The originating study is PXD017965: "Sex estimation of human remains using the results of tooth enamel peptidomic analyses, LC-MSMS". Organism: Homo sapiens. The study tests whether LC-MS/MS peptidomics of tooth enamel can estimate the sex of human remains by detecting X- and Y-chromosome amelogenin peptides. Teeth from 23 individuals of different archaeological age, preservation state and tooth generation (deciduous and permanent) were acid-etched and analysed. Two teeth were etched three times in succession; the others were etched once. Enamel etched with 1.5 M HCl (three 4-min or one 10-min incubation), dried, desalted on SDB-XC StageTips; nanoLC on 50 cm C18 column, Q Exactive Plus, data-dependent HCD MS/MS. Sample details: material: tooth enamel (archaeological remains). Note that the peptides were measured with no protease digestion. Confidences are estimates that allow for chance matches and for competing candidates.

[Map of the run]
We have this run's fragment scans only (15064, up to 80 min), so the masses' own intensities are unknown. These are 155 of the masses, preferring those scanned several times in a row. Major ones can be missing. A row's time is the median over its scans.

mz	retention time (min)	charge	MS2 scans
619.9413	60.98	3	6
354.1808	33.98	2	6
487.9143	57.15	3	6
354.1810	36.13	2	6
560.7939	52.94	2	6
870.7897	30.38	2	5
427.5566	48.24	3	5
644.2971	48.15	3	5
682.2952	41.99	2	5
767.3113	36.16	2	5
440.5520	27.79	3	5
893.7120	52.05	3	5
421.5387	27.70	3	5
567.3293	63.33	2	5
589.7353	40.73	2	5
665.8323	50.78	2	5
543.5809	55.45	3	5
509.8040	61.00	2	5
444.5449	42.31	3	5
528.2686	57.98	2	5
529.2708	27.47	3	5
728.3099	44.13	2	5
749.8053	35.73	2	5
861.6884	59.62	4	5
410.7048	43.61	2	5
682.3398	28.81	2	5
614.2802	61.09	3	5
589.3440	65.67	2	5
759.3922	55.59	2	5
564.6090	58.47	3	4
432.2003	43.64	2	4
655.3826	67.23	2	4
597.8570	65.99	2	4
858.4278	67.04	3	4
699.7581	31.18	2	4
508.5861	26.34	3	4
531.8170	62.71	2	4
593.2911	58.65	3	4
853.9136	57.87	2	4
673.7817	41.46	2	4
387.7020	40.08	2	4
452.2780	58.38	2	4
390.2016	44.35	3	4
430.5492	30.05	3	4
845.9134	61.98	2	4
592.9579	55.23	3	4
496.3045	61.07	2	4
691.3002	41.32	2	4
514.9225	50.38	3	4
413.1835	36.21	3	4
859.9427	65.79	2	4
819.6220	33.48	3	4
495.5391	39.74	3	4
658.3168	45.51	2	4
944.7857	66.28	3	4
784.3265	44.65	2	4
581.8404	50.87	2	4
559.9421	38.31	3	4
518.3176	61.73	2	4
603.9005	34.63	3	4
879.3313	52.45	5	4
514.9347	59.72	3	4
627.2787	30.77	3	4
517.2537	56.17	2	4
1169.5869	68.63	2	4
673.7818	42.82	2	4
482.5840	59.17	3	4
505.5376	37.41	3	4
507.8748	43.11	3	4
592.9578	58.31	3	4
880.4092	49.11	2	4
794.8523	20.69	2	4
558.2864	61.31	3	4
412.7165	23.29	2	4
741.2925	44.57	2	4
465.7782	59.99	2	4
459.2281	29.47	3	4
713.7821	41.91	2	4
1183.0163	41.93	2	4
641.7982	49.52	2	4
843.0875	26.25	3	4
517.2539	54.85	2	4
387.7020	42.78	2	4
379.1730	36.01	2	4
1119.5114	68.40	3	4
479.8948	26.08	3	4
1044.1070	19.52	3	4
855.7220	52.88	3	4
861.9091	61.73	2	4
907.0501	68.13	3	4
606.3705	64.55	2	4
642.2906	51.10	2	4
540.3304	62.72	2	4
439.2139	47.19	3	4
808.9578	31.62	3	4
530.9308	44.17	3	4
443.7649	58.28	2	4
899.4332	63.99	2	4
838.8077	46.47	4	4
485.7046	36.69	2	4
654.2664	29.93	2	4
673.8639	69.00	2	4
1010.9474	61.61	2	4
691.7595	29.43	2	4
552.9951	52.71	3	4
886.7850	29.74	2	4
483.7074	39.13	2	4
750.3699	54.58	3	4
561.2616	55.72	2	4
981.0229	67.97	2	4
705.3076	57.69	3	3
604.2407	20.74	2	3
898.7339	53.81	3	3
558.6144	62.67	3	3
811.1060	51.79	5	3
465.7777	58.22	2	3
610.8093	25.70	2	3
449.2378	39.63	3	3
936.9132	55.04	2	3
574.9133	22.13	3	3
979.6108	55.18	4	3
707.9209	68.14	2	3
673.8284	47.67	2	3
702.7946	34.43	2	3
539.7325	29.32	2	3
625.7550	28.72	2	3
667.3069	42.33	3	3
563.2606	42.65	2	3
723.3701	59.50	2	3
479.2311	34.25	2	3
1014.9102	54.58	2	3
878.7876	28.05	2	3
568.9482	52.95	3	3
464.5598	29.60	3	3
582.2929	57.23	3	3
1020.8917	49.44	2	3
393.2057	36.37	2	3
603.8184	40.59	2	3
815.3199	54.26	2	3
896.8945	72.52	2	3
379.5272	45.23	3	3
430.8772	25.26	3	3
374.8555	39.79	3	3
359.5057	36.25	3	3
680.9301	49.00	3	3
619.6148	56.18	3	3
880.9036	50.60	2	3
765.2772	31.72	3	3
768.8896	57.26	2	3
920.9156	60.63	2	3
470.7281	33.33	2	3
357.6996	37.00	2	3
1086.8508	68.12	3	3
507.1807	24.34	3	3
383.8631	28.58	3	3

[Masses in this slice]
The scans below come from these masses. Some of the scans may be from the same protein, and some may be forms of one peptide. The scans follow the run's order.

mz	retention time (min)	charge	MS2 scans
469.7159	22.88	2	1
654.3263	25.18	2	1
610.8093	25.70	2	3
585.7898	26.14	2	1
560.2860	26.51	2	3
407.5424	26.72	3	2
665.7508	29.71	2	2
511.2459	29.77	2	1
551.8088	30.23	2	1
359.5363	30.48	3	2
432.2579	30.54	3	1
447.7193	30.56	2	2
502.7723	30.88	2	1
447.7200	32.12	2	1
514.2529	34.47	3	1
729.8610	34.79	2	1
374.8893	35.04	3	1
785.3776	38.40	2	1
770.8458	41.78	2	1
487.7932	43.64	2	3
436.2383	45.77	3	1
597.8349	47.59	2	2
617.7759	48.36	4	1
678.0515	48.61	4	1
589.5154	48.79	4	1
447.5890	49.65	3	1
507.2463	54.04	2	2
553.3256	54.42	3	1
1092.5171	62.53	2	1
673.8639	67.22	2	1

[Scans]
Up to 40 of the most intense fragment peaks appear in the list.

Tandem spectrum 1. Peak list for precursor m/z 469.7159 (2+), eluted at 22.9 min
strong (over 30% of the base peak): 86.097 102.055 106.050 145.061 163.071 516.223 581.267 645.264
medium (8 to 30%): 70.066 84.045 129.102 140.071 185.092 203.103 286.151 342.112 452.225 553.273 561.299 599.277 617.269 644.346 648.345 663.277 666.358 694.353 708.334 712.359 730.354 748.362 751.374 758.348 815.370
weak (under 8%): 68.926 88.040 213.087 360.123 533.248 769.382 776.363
Best hit: SGATTMNIGS (confidence 80%); else other (confidence 20%)
Fragment assignments: 106.050 = y(1), 163.071 = y(2), 145.061 = b(2), 663.277 = b(7), 776.363 = b(8), 88.040 = y(1)-H2O, 645.264 = b(7)-H2O, 758.348 = b(8)-H2O, 815.370 = b(9)-H2O, 748.362 = a(8), 185.092 = int TT-H2O, 203.103 = int TT, 86.097 = imm(L/I)

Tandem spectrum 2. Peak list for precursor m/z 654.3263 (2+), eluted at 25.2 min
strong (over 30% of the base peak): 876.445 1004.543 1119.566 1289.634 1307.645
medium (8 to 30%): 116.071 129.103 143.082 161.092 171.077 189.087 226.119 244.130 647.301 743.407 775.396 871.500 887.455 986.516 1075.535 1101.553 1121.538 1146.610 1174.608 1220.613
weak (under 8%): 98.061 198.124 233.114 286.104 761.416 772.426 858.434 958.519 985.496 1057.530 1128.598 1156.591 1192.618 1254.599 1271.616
Best hit: STDKTKREEVD (confidence 99%)
Source protein: Amelogenin, X isoform (AMELX, Q99217)
Fragment assignments: 233.114 = y(2), 647.301 = y(5), 775.396 = y(6), 876.445 = y(7), 1004.543 = y(8), 1119.566 = y(9), 1220.613 = y(10), 189.087 = b(2), 1075.535 = b(9), 1174.608 = b(10), 858.434 = y(7)-H2O, 1101.553 = y(9)-H2O, 171.077 = b(2)-H2O, 286.104 = b(3)-H2O, 1057.530 = b(9)-H2O, 1156.591 = b(10)-H2O, 161.092 = a(2), 1146.610 = a(10), 1307.645 = precursor, 244.130 = int DK

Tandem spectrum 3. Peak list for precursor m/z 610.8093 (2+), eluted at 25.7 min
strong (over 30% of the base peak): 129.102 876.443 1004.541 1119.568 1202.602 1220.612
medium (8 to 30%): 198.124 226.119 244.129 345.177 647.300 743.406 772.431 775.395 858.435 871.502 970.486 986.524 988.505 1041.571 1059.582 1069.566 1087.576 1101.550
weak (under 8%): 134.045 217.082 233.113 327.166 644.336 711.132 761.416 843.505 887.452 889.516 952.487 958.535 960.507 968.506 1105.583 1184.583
Compared with scan 2, this peptide measures about 87.03 Da lighter. Shared peaks include scan 2's y(2), y(5), y(6), y(7), y(8) and y(9). Shifted by that mass: that scan's b(9) to 988.505 (b(8) here), b(10) to 1087.576 (b(9) here).
Best hit: TDKTKREEVD (confidence 99%)
Source protein: Amelogenin, X isoform (AMELX, Q99217)
Fragment assignments: 134.045 = y(1), 233.113 = y(2), 647.300 = y(5), 775.395 = y(6), 876.443 = y(7), 1004.541 = y(8), 1119.568 = y(9), 217.082 = b(2), 345.177 = b(3), 988.505 = b(8), 1087.576 = b(9), 858.435 = y(7)-H2O, 986.524 = y(8)-H2O, 1101.550 = y(9)-H2O, 327.166 = b(3)-H2O, 1069.566 = b(9)-H2O, 960.507 = a(8), 1059.582 = a(9), 1220.612 = precursor, 244.129 = int DK

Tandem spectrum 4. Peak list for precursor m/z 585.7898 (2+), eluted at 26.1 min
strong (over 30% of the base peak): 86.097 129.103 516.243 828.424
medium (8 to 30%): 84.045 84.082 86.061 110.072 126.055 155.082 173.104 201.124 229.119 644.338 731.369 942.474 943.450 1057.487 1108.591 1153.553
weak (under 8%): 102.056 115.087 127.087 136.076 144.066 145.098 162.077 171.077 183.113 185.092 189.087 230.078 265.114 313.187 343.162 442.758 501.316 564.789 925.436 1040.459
Best hit: LDNPSKPRED (confidence 99%)
Source protein: Enamelin (ENAM, Q9NRM1)
Fragment assignments: 516.243 = y(4), 644.338 = y(5), 731.369 = y(6), 828.424 = y(7), 942.474 = y(8), 1057.487 = y(9), 229.119 = b(2), 343.162 = b(3), 925.436 = y(8)-NH3, 1040.459 = y(9)-NH3, 201.124 = a(2), 185.092 = int PS, 230.078 = int DN, 313.187 = int PSK, 84.045 = imm(E-H2O), 84.082 = imm(K-NH3), 86.097 = imm(L/I), 102.056 = imm(E)

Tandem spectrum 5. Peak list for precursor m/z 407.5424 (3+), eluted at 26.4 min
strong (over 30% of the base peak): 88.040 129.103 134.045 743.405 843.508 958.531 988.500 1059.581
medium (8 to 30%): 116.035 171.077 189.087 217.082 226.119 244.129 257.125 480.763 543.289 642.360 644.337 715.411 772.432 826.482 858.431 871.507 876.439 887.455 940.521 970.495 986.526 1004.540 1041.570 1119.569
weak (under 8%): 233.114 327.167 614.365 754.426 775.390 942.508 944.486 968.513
The same neutral mass as scan 3, in a different charge state. The peaks in common include scan 3's b(2), b(8), y(1), y(2), y(6), y(7), y(8) and y(9).
Best hit: TDKTKREEVD (confidence 99%)
Source protein: Amelogenin, X isoform (AMELX, Q99217)
Fragment assignments: 134.045 = y(1), 233.114 = y(2), 775.390 = y(6), 876.439 = y(7), 1004.540 = y(8), 1119.569 = y(9), 217.082 = b(2), 988.500 = b(8), 116.035 = y(1)-H2O, 858.431 = y(7)-H2O, 986.526 = y(8)-H2O, 327.167 = b(3)-H2O, 970.495 = b(8)-H2O, 189.087 = a(2), 543.289 = int KREE, 88.040 = imm(D)

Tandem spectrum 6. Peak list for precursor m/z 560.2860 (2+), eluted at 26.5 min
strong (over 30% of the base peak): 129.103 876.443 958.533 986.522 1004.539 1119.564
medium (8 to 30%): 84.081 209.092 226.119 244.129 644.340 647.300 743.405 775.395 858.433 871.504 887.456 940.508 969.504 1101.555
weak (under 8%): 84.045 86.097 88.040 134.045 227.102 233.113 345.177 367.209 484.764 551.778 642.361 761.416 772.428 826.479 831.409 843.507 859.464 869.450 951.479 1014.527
Compared with scan 3, this peptide measures about 101.05 Da lighter. Shared peaks include scan 3's y(1), y(2), y(5), y(6), y(7) and y(8). Shifted by that mass: scan 3's b(3) to 244.129 (b(2) here), b(8) to 887.456 (b(7) here), b(9) to 986.522 (b(8) here).
Best hit: DKTKREEVD (confidence 99%)
Source protein: Amelogenin, X isoform (AMELX, Q99217)
Fragment assignments: 134.045 = y(1), 233.113 = y(2), 647.300 = y(5), 775.395 = y(6), 876.443 = y(7), 1004.539 = y(8), 244.129 = b(2), 345.177 = b(3), 887.456 = b(7), 986.522 = b(8), 858.433 = y(7)-H2O, 226.119 = b(2)-H2O, 227.102 = b(2)-NH3, 869.450 = b(7)-H2O, 969.504 = b(8)-NH3, 484.764 = b(8)-H2O²⁺, 88.040 = a(1), 859.464 = a(7), 958.533 = a(8), 551.778 = precursor-NH3²⁺, 1119.564 = precursor, 84.045 = imm(E-H2O), 84.081 = imm(K-NH3)

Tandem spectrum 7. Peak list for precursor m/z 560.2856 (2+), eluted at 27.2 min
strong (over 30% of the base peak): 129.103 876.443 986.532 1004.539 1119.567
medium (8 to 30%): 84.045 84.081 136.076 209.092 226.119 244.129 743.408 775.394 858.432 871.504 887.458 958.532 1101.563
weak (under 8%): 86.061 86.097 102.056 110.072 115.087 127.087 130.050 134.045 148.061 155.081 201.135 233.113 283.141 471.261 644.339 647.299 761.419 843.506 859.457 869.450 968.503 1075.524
The same precursor as scan 6. The peaks in common include scan 6's b(7), b(8), y(1), y(2), y(5), y(6), y(7) and y(8).
Best hit: DKTKREEVD (confidence 99%)
Source protein: Amelogenin, X isoform (AMELX, Q99217)
Fragment assignments: 134.045 = y(1), 233.113 = y(2), 647.299 = y(5), 775.394 = y(6), 876.443 = y(7), 1004.539 = y(8), 244.129 = b(2), 887.458 = b(7), 986.532 = b(8), 858.432 = y(7)-H2O, 226.119 = b(2)-H2O, 869.450 = b(7)-H2O, 958.532 = a(8), 1119.567 = precursor, 84.045 = imm(E-H2O), 84.081 = imm(K-NH3), 102.056 = imm(E)

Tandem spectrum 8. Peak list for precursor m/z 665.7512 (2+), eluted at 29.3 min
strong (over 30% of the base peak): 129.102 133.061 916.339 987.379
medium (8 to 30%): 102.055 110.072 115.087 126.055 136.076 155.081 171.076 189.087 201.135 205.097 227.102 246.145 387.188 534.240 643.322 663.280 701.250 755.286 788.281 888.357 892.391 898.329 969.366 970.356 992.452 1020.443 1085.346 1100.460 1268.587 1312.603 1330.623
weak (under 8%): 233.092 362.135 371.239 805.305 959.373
Best hit: not identified

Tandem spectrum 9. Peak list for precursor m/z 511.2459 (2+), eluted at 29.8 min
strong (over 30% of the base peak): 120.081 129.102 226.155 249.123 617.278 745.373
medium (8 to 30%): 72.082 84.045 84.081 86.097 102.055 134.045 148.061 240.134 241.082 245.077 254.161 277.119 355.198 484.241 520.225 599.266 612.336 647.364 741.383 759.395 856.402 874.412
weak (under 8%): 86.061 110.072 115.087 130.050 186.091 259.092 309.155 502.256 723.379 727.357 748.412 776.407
Best hit: FEKPKEED (confidence 99%)
Source protein: Enamelin (ENAM, Q9NRM1)
Fragment assignments: 134.045 = y(1), 520.225 = y(4), 617.278 = y(5), 745.373 = y(6), 874.412 = y(7), 277.119 = b(2), 245.077 = y(2)-H2O, 599.266 = y(5)-H2O, 727.357 = y(6)-H2O, 856.402 = y(7)-H2O, 249.123 = a(2), 226.155 = int KP, 241.082 = int EE-H2O, 259.092 = int EE, 355.198 = int EKP, 484.241 = int PKEE, 84.045 = imm(E-H2O), 84.081 = imm(K-NH3), 102.055 = imm(E), 120.081 = imm(F)

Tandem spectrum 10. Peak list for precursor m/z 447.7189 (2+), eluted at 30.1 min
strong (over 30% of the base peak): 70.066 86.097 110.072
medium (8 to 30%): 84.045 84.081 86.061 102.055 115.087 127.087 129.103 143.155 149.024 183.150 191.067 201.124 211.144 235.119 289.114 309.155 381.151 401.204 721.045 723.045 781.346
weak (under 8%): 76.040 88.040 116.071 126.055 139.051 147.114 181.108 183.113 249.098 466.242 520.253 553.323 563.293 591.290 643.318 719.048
Best hit: LDQHPIDG (confidence 99%)
Source protein: SPARC (SPARC, P09486)
Fragment assignments: 76.040 = y(1), 191.067 = y(2), 401.204 = y(4), 781.346 = y(7), 591.290 = b(5), 520.253 = y(5)-H2O, 201.124 = a(2), 563.293 = a(5), 183.150 = int PI-CO, 211.144 = int PI, 235.119 = int HP, 381.151 = int DQH, 70.066 = imm(P), 84.045 = imm(Q-NH3), 86.097 = imm(L/I), 88.040 = imm(D), 110.072 = imm(H)

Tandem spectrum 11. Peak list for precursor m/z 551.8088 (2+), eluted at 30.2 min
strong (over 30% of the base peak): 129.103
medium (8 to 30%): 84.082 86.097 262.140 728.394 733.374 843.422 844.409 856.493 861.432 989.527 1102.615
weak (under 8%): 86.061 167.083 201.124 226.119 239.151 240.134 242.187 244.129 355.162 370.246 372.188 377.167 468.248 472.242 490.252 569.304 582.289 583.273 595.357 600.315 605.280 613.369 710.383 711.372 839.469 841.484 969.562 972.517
Best hit: IKQKDIDKD (confidence 99%)
Source protein: SPARC (SPARC, P09486)
Fragment assignments: 262.140 = y(2), 377.167 = y(3), 490.252 = y(4), 605.280 = y(5), 733.374 = y(6), 861.432 = y(7), 989.527 = y(8), 242.187 = b(2), 370.246 = b(3), 613.369 = b(5), 841.484 = b(7), 244.129 = y(2)-H2O, 472.242 = y(4)-H2O, 843.422 = y(7)-H2O, 844.409 = y(7)-NH3, 595.357 = b(5)-H2O, 1102.615 = precursor, 372.188 = int QKD, 84.082 = imm(K-NH3), 86.097 = imm(L/I)

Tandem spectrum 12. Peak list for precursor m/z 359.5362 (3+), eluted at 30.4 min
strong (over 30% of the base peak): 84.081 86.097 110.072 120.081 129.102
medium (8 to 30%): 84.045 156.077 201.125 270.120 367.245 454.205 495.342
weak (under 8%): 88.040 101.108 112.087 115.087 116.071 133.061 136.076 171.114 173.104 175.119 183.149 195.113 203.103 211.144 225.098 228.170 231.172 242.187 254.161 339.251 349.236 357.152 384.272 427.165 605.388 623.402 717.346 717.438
Best hit: RPLKQPSHN (confidence 99%)
Source protein: Enamelin (ENAM, Q9NRM1)
Fragment assignments: 133.061 = y(1), 270.120 = y(2), 357.152 = y(3), 454.205 = y(4), 254.161 = b(2), 367.245 = b(3), 495.342 = b(4), 623.402 = b(5), 349.236 = b(3)-H2O, 175.119 = b(3)-H2O²⁺, 605.388 = b(5)-H2O, 339.251 = a(3), 84.045 = imm(Q-NH3), 84.081 = imm(K-NH3), 86.097 = imm(L/I), 101.108 = imm(K), 110.072 = imm(H), 112.087 = imm(R-NH3)

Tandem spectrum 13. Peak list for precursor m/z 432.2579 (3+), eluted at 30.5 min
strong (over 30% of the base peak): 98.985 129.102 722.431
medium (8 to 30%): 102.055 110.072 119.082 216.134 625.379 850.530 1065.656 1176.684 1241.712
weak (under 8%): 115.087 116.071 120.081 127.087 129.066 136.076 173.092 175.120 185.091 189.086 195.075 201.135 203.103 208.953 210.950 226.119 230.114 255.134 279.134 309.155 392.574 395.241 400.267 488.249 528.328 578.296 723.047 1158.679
Best hit: TQSKKPPQKRP (confidence 99%)
Source protein: Enamelin (ENAM, Q9NRM1)
Fragment assignments: 116.071 = y(1), 400.267 = y(3), 528.328 = y(4), 625.379 = y(5), 722.431 = y(6), 850.530 = y(7), 1065.656 = y(9), 230.114 = b(2), 1176.684 = y(10)-NH3, 216.134 = int SK, 226.119 = int PQ

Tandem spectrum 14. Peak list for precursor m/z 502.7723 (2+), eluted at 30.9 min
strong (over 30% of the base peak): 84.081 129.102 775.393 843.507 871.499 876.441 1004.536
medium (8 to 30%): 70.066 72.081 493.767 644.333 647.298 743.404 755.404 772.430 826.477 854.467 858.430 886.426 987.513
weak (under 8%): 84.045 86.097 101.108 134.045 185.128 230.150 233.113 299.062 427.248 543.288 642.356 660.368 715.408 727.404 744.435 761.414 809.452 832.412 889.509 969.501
Against scan 7, this peptide measures about 115.03 Da lighter. Shared peaks include scan 7's y(1), y(2), y(5), y(6) and y(7). Moved by the same mass: scan 7's b(7) to 772.430 (b(6) here), b(8) to 871.499 (b(7) here).
Best hit: KTKREEVD (confidence 99%)
Source protein: Amelogenin, X isoform (AMELX, Q99217)
Fragment assignments: 134.045 = y(1), 233.113 = y(2), 647.298 = y(5), 775.393 = y(6), 876.441 = y(7), 230.150 = b(2), 772.430 = b(6), 871.499 = b(7), 858.430 = y(7)-H2O, 755.404 = b(6)-NH3, 854.467 = b(7)-NH3, 427.248 = b(7)-H2O²⁺, 101.108 = a(1), 744.435 = a(6), 843.507 = a(7), 493.767 = precursor-H2O²⁺, 1004.536 = precursor, 543.288 = int KREE, 72.081 = imm(V), 84.045 = imm(E-H2O), 84.081 = imm(K-NH3)

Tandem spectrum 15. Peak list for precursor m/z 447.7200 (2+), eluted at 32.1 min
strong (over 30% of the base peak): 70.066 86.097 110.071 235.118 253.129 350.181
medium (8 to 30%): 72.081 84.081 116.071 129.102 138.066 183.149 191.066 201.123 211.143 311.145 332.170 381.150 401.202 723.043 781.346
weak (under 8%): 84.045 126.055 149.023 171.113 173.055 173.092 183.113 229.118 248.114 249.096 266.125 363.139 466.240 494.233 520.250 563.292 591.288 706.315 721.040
The same precursor as scan 10, but 2 min later. The peaks in common include scan 10's b(5), y(2), y(4) and y(7).
Best hit: LDQHPIDG (confidence 98%)
Source protein: SPARC (SPARC, P09486)
Fragment assignments: 191.066 = y(2), 401.202 = y(4), 781.346 = y(7), 229.118 = b(2), 494.233 = b(4), 591.288 = b(5), 173.055 = y(2)-H2O, 520.250 = y(5)-H2O, 201.123 = a(2), 466.240 = a(4), 563.292 = a(5), 183.149 = int PI-CO, 211.143 = int PI, 235.118 = int HP, 266.125 = int QH, 381.150 = int DQH, 70.066 = imm(P), 84.045 = imm(Q-NH3), 86.097 = imm(L/I), 110.071 = imm(H)

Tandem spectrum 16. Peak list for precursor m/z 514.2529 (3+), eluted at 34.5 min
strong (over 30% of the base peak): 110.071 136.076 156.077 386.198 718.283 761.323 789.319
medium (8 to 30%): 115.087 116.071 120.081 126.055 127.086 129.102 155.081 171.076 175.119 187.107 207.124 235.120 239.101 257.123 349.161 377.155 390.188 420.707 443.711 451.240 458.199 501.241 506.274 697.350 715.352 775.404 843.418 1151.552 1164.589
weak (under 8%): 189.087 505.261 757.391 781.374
Best hit: [Gln->pyro-Glu]-QQHPPTHTLQPHH (confidence 90%)
Source protein: Amelogenin, X isoform (AMELX, Q99217)
Fragment assignments: 156.077 = y(1), 390.188 = y(3), 1164.589 = y(10), 715.352 = y(12)²⁺, 377.155 = b(3), 1151.552 = b(10), 349.161 = a(3), 110.071 = imm(H)

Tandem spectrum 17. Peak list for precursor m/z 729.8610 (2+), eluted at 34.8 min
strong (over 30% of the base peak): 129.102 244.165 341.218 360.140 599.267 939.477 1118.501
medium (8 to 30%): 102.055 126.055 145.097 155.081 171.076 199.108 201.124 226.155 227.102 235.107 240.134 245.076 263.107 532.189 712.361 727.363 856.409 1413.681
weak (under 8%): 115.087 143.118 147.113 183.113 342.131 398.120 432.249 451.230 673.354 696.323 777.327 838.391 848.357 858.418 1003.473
Best hit: DFEKPKEEDPPK (confidence 99%)
Source protein: Enamelin (ENAM, Q9NRM1)
Fragment assignments: 147.113 = y(1), 244.165 = y(2), 341.218 = y(3), 939.477 = y(8), 1003.473 = b(8), 1118.501 = b(9), 129.102 = y(1)-H2O, 226.155 = y(2)-H2O, 696.323 = y(6)-H2O, 235.107 = a(2), 245.076 = int ED, 342.131 = int EDP, 599.267 = int PKEED, 102.055 = imm(E)

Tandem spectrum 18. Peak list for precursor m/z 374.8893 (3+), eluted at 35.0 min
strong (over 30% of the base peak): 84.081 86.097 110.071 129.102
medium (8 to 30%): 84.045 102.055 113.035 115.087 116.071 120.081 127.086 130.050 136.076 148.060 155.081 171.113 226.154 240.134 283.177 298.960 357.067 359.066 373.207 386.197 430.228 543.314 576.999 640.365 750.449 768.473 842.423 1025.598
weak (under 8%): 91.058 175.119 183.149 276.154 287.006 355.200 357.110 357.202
Best hit: PKEKPLGPKE (confidence 99%)
Source protein: Enamelin (ENAM, Q9NRM1)
Fragment assignments: 148.060 = y(1), 276.154 = y(2), 373.207 = y(3), 430.228 = y(4), 543.314 = y(5), 640.365 = y(6), 1025.598 = y(9), 226.154 = b(2), 355.200 = b(3), 750.449 = b(7), 130.050 = y(1)-H2O, 283.177 = int GPK, 84.045 = imm(E-H2O), 84.081 = imm(K-NH3), 86.097 = imm(L/I), 102.055 = imm(E)

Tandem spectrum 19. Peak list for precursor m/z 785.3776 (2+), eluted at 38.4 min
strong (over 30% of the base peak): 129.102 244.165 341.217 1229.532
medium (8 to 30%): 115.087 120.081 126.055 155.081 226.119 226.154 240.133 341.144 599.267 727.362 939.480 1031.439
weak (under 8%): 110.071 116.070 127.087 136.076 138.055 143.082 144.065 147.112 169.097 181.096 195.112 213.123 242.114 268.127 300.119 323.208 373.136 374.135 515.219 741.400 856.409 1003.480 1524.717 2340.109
Compared with scan 17, the neutral mass is about 111.03 Da heavier. The peaks in common include scan 17's y(1), y(2), y(3) and y(8). Moved by the same mass: that scan's b(9) to 1229.532 (b(10) here).
Best hit: [Gln->pyro-Glu]-QDFEKPKEEDPPK (confidence 99%)
Source protein: Enamelin (ENAM, Q9NRM1)
Fragment assignments: 147.112 = y(1), 244.165 = y(2), 341.217 = y(3), 939.480 = y(8), 374.135 = b(3), 856.409 = b(7), 1229.532 = b(10), 129.102 = y(1)-H2O, 226.154 = y(2)-H2O, 323.208 = y(3)-H2O, 195.112 = int PP, 599.267 = int PKEED, 120.081 = imm(F)

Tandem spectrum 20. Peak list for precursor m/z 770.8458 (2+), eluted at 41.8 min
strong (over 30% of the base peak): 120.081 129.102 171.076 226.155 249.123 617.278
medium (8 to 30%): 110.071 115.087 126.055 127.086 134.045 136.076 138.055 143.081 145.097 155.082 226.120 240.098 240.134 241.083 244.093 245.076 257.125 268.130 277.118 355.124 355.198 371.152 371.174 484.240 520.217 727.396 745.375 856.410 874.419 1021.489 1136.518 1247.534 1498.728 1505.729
Relative to scan 9, the neutral mass is about 519.20 Da heavier. Shared peaks include that scan's b(2), y(1), y(4), y(5), y(6) and y(7).
Best hit: FEQDFEKPKEED (confidence 99%)
Source protein: Enamelin (ENAM, Q9NRM1)
Fragment assignments: 134.045 = y(1), 520.217 = y(4), 617.278 = y(5), 745.375 = y(6), 874.419 = y(7), 1021.489 = y(8), 1136.518 = y(9), 277.118 = b(2), 245.076 = y(2)-H2O, 856.410 = y(7)-H2O, 1247.534 = y(10)-NH3, 249.123 = a(2), 226.155 = int KP, 244.093 = int QD, 355.198 = int EKP, 484.240 = int PKEE, 120.081 = imm(F)

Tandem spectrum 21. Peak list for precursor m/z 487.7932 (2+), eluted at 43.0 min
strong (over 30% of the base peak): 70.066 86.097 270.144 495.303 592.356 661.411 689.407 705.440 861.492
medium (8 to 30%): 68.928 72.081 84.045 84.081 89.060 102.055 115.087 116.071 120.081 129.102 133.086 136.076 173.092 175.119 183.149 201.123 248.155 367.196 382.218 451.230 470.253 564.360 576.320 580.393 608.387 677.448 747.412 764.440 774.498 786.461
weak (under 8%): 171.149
Best hit: IPQRLPPPG (confidence 99%)
Source protein: Enamelin (ENAM, Q9NRM1)
Fragment assignments: 173.092 = y(2), 270.144 = y(3), 367.196 = y(4), 764.440 = y(7), 861.492 = y(8), 495.303 = b(4), 248.155 = b(4)²⁺, 608.387 = b(5), 705.440 = b(6), 747.412 = y(7)-NH3, 183.149 = a(2), 580.393 = a(5), 677.448 = a(6), 382.218 = int PQR, 592.356 = int PQRLP, 689.407 = int PQRLPP, 70.066 = imm(P), 84.045 = imm(Q-NH3), 86.097 = imm(L/I)

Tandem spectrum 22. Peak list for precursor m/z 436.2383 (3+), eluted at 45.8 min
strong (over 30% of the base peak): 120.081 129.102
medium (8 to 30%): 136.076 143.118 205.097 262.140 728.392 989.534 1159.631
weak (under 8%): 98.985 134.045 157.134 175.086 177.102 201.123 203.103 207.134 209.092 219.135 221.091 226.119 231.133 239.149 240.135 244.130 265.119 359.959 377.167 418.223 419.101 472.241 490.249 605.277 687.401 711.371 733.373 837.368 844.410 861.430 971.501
Relative to scan 11, this peptide measures about 204.09 Da heavier. Recurring here: scan 11's y(2), y(3), y(4), y(5), y(6), y(7) and y(8).
Best hit: FGIKQKDIDKD (confidence 99%)
Source protein: SPARC (SPARC, P09486)
Fragment assignments: 134.045 = y(1), 262.140 = y(2), 377.167 = y(3), 490.249 = y(4), 605.277 = y(5), 733.373 = y(6), 861.430 = y(7), 989.534 = y(8), 1159.631 = y(10), 205.097 = b(2), 244.130 = y(2)-H2O, 472.241 = y(4)-H2O, 844.410 = y(7)-NH3, 177.102 = a(2), 120.081 = imm(F)

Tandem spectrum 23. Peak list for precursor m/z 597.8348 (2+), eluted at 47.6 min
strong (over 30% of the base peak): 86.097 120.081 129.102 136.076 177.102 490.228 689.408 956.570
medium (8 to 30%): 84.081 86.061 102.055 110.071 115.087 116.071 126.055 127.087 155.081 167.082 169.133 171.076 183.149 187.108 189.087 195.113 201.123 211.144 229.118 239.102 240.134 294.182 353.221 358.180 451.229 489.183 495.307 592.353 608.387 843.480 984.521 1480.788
Against scan 21, the neutral mass is about 220.08 Da heavier. The peaks in common include scan 21's b(4) and b(5). Moved by the same mass: that scan's y(3) to 490.228 (y(5) here), y(7) to 984.521 (y(9) here).
Best hit: IPQRLPPPGYG (confidence 99%)
Source protein: Enamelin (ENAM, Q9NRM1)
Fragment assignments: 239.102 = y(2), 490.228 = y(5), 984.521 = y(9), 211.144 = b(2), 495.307 = b(4), 608.387 = b(5), 353.221 = b(6)²⁺, 956.570 = b(9), 183.149 = a(2), 592.353 = int PQRLP, 689.408 = int PQRLPP, 86.097 = imm(L/I), 136.076 = imm(Y)

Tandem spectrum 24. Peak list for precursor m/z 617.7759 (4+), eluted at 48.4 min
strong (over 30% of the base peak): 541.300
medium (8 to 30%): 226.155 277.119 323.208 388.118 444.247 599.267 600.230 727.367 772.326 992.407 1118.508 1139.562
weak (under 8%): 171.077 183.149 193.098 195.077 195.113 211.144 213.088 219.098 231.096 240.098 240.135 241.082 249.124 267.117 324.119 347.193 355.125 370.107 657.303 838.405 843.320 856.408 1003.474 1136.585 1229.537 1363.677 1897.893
Best hit: EEM[Oxidation]FEQDFEKPKEEDPPKAE (confidence 90%)
Source protein: Enamelin (ENAM, Q9NRM1)
Fragment assignments: 219.098 = y(2), 347.193 = y(3), 444.247 = y(4), 541.300 = y(5), 1139.562 = y(10), 1897.893 = y(16)-H2O, 241.082 = b(2)-H2O, 388.118 = b(3)-H2O, 231.096 = a(2), 195.113 = int PP, 213.088 = int DP, 226.155 = int KP, 249.124 = int FE-CO, 277.119 = int FE, 323.208 = int PPK, 599.267 = int PKEED

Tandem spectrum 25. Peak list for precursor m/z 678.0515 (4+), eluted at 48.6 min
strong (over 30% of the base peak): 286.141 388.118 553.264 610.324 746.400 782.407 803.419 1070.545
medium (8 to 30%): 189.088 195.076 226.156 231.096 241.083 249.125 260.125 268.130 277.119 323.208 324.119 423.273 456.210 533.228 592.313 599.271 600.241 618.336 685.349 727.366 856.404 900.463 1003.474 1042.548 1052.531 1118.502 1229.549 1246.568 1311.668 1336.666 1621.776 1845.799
Best hit: EEM[Oxidation]FEQDFEKPKEEDPPKAESPG (confidence 60%); else other (confidence 40%)
Source protein: Enamelin (ENAM, Q9NRM1), if the peptide is right
Fragment assignments: 260.125 = y(3), 685.349 = y(7), 782.407 = y(8), 286.141 = y(6)-NH3²⁺, 241.083 = b(2)-H2O, 388.118 = b(3)-H2O, 231.096 = a(2), 323.208 = int PPK, 599.271 = int PKEED

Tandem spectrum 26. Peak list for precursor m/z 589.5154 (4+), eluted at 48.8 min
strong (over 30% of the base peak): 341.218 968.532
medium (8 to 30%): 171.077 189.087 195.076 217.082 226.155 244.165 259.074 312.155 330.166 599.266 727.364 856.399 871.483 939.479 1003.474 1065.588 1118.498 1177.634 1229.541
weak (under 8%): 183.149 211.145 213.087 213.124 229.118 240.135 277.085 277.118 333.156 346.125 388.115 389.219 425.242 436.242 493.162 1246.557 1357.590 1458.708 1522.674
Compared with scan 17, this peptide measures about 896.33 Da heavier. Recurring here: scan 17's y(2), y(3) and y(8).
Best hit: SEEM[Oxidation]FEQDFEKPKEEDPPK (confidence 90%)
Source protein: Enamelin (ENAM, Q9NRM1)
Fragment assignments: 244.165 = y(2), 341.218 = y(3), 939.479 = y(8), 1458.708 = y(12), 217.082 = b(2), 346.125 = b(3), 493.162 = b(4), 226.155 = y(2)-H2O, 189.087 = a(2), 599.266 = int PKEED

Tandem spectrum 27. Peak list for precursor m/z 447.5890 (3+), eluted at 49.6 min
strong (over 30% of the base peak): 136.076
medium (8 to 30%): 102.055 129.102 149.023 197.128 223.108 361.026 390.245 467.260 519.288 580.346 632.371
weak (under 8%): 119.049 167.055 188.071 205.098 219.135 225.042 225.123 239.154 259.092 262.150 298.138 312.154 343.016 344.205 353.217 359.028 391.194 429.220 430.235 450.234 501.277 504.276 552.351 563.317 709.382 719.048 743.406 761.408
Best hit: [Gln->pyro-Glu]-QLKNIEIESRK (confidence 99%)
Source protein: Dentin matrix acidic phosphoprotein 1 (DMP1, Q13316)
Fragment assignments: 390.245 = y(3), 519.288 = y(4), 632.371 = y(5), 761.408 = y(6), 225.123 = b(2), 353.217 = b(3), 467.260 = b(4), 580.346 = b(5), 709.382 = b(6), 129.102 = y(1)-H2O, 501.277 = y(4)-H2O, 743.406 = y(6)-H2O, 450.234 = b(4)-NH3, 563.317 = b(5)-NH3, 197.128 = a(2), 552.351 = a(5), 102.055 = imm(E)

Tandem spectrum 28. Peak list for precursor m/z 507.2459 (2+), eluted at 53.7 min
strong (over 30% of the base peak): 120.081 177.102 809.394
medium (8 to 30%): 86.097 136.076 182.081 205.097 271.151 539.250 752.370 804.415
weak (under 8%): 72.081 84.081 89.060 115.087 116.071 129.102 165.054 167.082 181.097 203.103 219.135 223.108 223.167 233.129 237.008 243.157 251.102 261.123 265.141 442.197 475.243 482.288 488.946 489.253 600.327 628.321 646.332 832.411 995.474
Best hit: GFGGRPPYY (confidence 99%)
Source protein: Enamelin (ENAM, Q9NRM1)
Fragment assignments: 182.081 = y(1), 442.197 = y(3), 539.250 = y(4), 752.370 = y(6), 809.394 = y(7), 205.097 = b(2), 475.243 = b(5), 832.411 = b(8), 177.102 = a(2), 804.415 = a(8), 233.129 = int PY-CO, 261.123 = int PY, 271.151 = int GGR, 120.081 = imm(F), 136.076 = imm(Y)

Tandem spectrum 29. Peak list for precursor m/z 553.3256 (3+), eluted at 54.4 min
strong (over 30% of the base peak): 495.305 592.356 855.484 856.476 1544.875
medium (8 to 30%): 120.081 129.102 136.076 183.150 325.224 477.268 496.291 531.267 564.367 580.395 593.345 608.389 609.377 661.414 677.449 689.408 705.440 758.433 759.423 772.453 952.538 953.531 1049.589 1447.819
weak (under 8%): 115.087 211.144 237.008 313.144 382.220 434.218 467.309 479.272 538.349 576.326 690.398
Relative to scan 23, the neutral mass is about 463.30 Da heavier. Recurring here: scan 23's b(2), b(4) and b(5). Moved by the same mass: that scan's y(5) to 953.531 (y(9) here), y(9) to 1447.819 (y(13) here).
Best hit: IPQRLPPPGYGRPPI (confidence 99%)
Source protein: Enamelin (ENAM, Q9NRM1)
Fragment assignments: 759.423 = y(7), 856.476 = y(8), 953.531 = y(9), 477.268 = y(9)²⁺, 1447.819 = y(13), 1544.875 = y(14), 211.144 = b(2), 495.305 = b(4), 608.389 = b(5), 705.440 = b(6), 183.150 = a(2), 467.309 = a(4), 580.395 = a(5), 677.449 = a(6), 382.220 = int PQR, 434.218 = int GYGR, 531.267 = int PGYGR, 592.356 = int PQRLP, 689.408 = int PQRLPP, 136.076 = imm(Y)

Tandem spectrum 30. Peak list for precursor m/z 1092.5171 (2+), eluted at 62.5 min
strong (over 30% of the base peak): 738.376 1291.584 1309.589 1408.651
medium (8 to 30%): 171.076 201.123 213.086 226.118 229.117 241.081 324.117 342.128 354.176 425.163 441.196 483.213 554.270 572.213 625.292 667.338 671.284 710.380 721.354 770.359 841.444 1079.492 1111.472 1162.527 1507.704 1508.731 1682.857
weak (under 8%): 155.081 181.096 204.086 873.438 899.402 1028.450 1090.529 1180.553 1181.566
Best hit: APQQEALPDETEVVEETVAE (confidence 90%)
Source protein: SPARC (SPARC, P09486)
Fragment assignments: 625.292 = b(6), 738.376 = b(7), 1079.492 = b(10), 1180.553 = b(11), 1309.589 = b(12), 1408.651 = b(13), 1507.704 = b(14), 721.354 = b(7)-NH3, 1162.527 = b(11)-H2O, 1291.584 = b(12)-H2O, 710.380 = a(7), 201.123 = int TV, 213.086 = int PD, 226.118 = int PQ, 229.117 = int EV, 324.117 = int PDE-H2O, 342.128 = int PDE, 354.176 = int PQQ, 667.338 = int PQQEAL, 671.284 = int PDETEV, 1181.566 = b(11) iso1

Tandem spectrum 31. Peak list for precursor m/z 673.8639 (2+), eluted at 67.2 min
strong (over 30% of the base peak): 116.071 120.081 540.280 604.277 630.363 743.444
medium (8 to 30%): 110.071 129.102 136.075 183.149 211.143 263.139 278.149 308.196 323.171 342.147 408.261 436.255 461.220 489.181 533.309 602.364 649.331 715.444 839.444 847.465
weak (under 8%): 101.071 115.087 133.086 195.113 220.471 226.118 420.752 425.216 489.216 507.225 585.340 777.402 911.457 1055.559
Best hit: LPPQPPLPPM[Oxidation]FP (confidence 99%)
Source protein: Amelogenin, X isoform (AMELX, Q99217)
Fragment assignments: 116.071 = y(1), 263.139 = y(2), 507.225 = y(4), 604.277 = y(5), 911.457 = y(8), 211.143 = b(2), 308.196 = b(3), 436.255 = b(4), 533.309 = b(5), 630.363 = b(6), 743.444 = b(7), 489.216 = y(4)-H2O, 540.280 = y(5)-CH4SO, 847.465 = y(8)-CH4SO, 183.149 = a(2), 408.261 = a(4), 602.364 = a(6), 715.444 = a(7), 195.113 = int PP, 226.118 = int PQ, 323.171 = int PPQ, 342.147 = int PPM[Oxidation], 101.071 = imm(Q), 120.081 = imm(F)

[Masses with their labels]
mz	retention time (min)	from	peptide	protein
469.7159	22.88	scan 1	SGATTMNIGS (uncertain)	-
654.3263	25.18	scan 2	STDKTKREEVD	AMELX
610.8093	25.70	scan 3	TDKTKREEVD	AMELX
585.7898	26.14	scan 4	LDNPSKPRED	ENAM
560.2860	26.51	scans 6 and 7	DKTKREEVD	AMELX
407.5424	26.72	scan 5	TDKTKREEVD	AMELX
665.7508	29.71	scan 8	not assigned	-
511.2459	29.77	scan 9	FEKPKEED	ENAM
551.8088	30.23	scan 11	IKQKDIDKD	SPARC
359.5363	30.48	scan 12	RPLKQPSHN	ENAM
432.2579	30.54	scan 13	TQSKKPPQKRP	ENAM
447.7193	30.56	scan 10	LDQHPIDG	SPARC
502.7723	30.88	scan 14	KTKREEVD	AMELX
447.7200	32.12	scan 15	LDQHPIDG	SPARC
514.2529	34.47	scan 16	[Gln->pyro-Glu]-QQHPPTHTLQPHH	AMELX
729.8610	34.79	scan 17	DFEKPKEEDPPK	ENAM
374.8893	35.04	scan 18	PKEKPLGPKE	ENAM
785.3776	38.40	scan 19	[Gln->pyro-Glu]-QDFEKPKEEDPPK	ENAM
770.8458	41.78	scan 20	FEQDFEKPKEED	ENAM
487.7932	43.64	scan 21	IPQRLPPPG	ENAM
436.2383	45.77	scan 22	FGIKQKDIDKD	SPARC
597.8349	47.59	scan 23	IPQRLPPPGYG	ENAM
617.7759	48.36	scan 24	EEM[Oxidation]FEQDFEKPKEEDPPKAE	ENAM
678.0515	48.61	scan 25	EEM[Oxidation]FEQDFEKPKEEDPPKAESPG (uncertain)	ENAM, if the peptide is right
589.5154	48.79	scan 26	SEEM[Oxidation]FEQDFEKPKEEDPPK	ENAM
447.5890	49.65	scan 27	[Gln->pyro-Glu]-QLKNIEIESRK	DMP1
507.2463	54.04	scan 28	GFGGRPPYY	ENAM
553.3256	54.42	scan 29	IPQRLPPPGYGRPPI	ENAM
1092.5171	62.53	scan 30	APQQEALPDETEVVEETVAE	SPARC
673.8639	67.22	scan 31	LPPQPPLPPM[Oxidation]FP	AMELX

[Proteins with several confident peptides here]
- Scans 2, 3, 5, 6, 7, 14, 16 and 31: 6 peptides of Amelogenin, X isoform (AMELX, Q99217). These scans cover residues 71-83, 152-163 and 181-191 of its 191 residues.
- Scans 4, 9, 12, 13, 17, 18, 19, 20, 21, 23, 24, 26, 28 and 29: 14 peptides of Enamelin (ENAM, Q9NRM1). These scans cover residues 128-145, 176-190, 207-236, 436-445 and 704-713 of its 1142 residues. Scan 25 may belong here too.
- Scans 10, 11, 15, 22 and 30: 4 peptides of SPARC (SPARC, P09486). These scans cover residues 18-37, 238-245 and 290-300 of its 303 residues.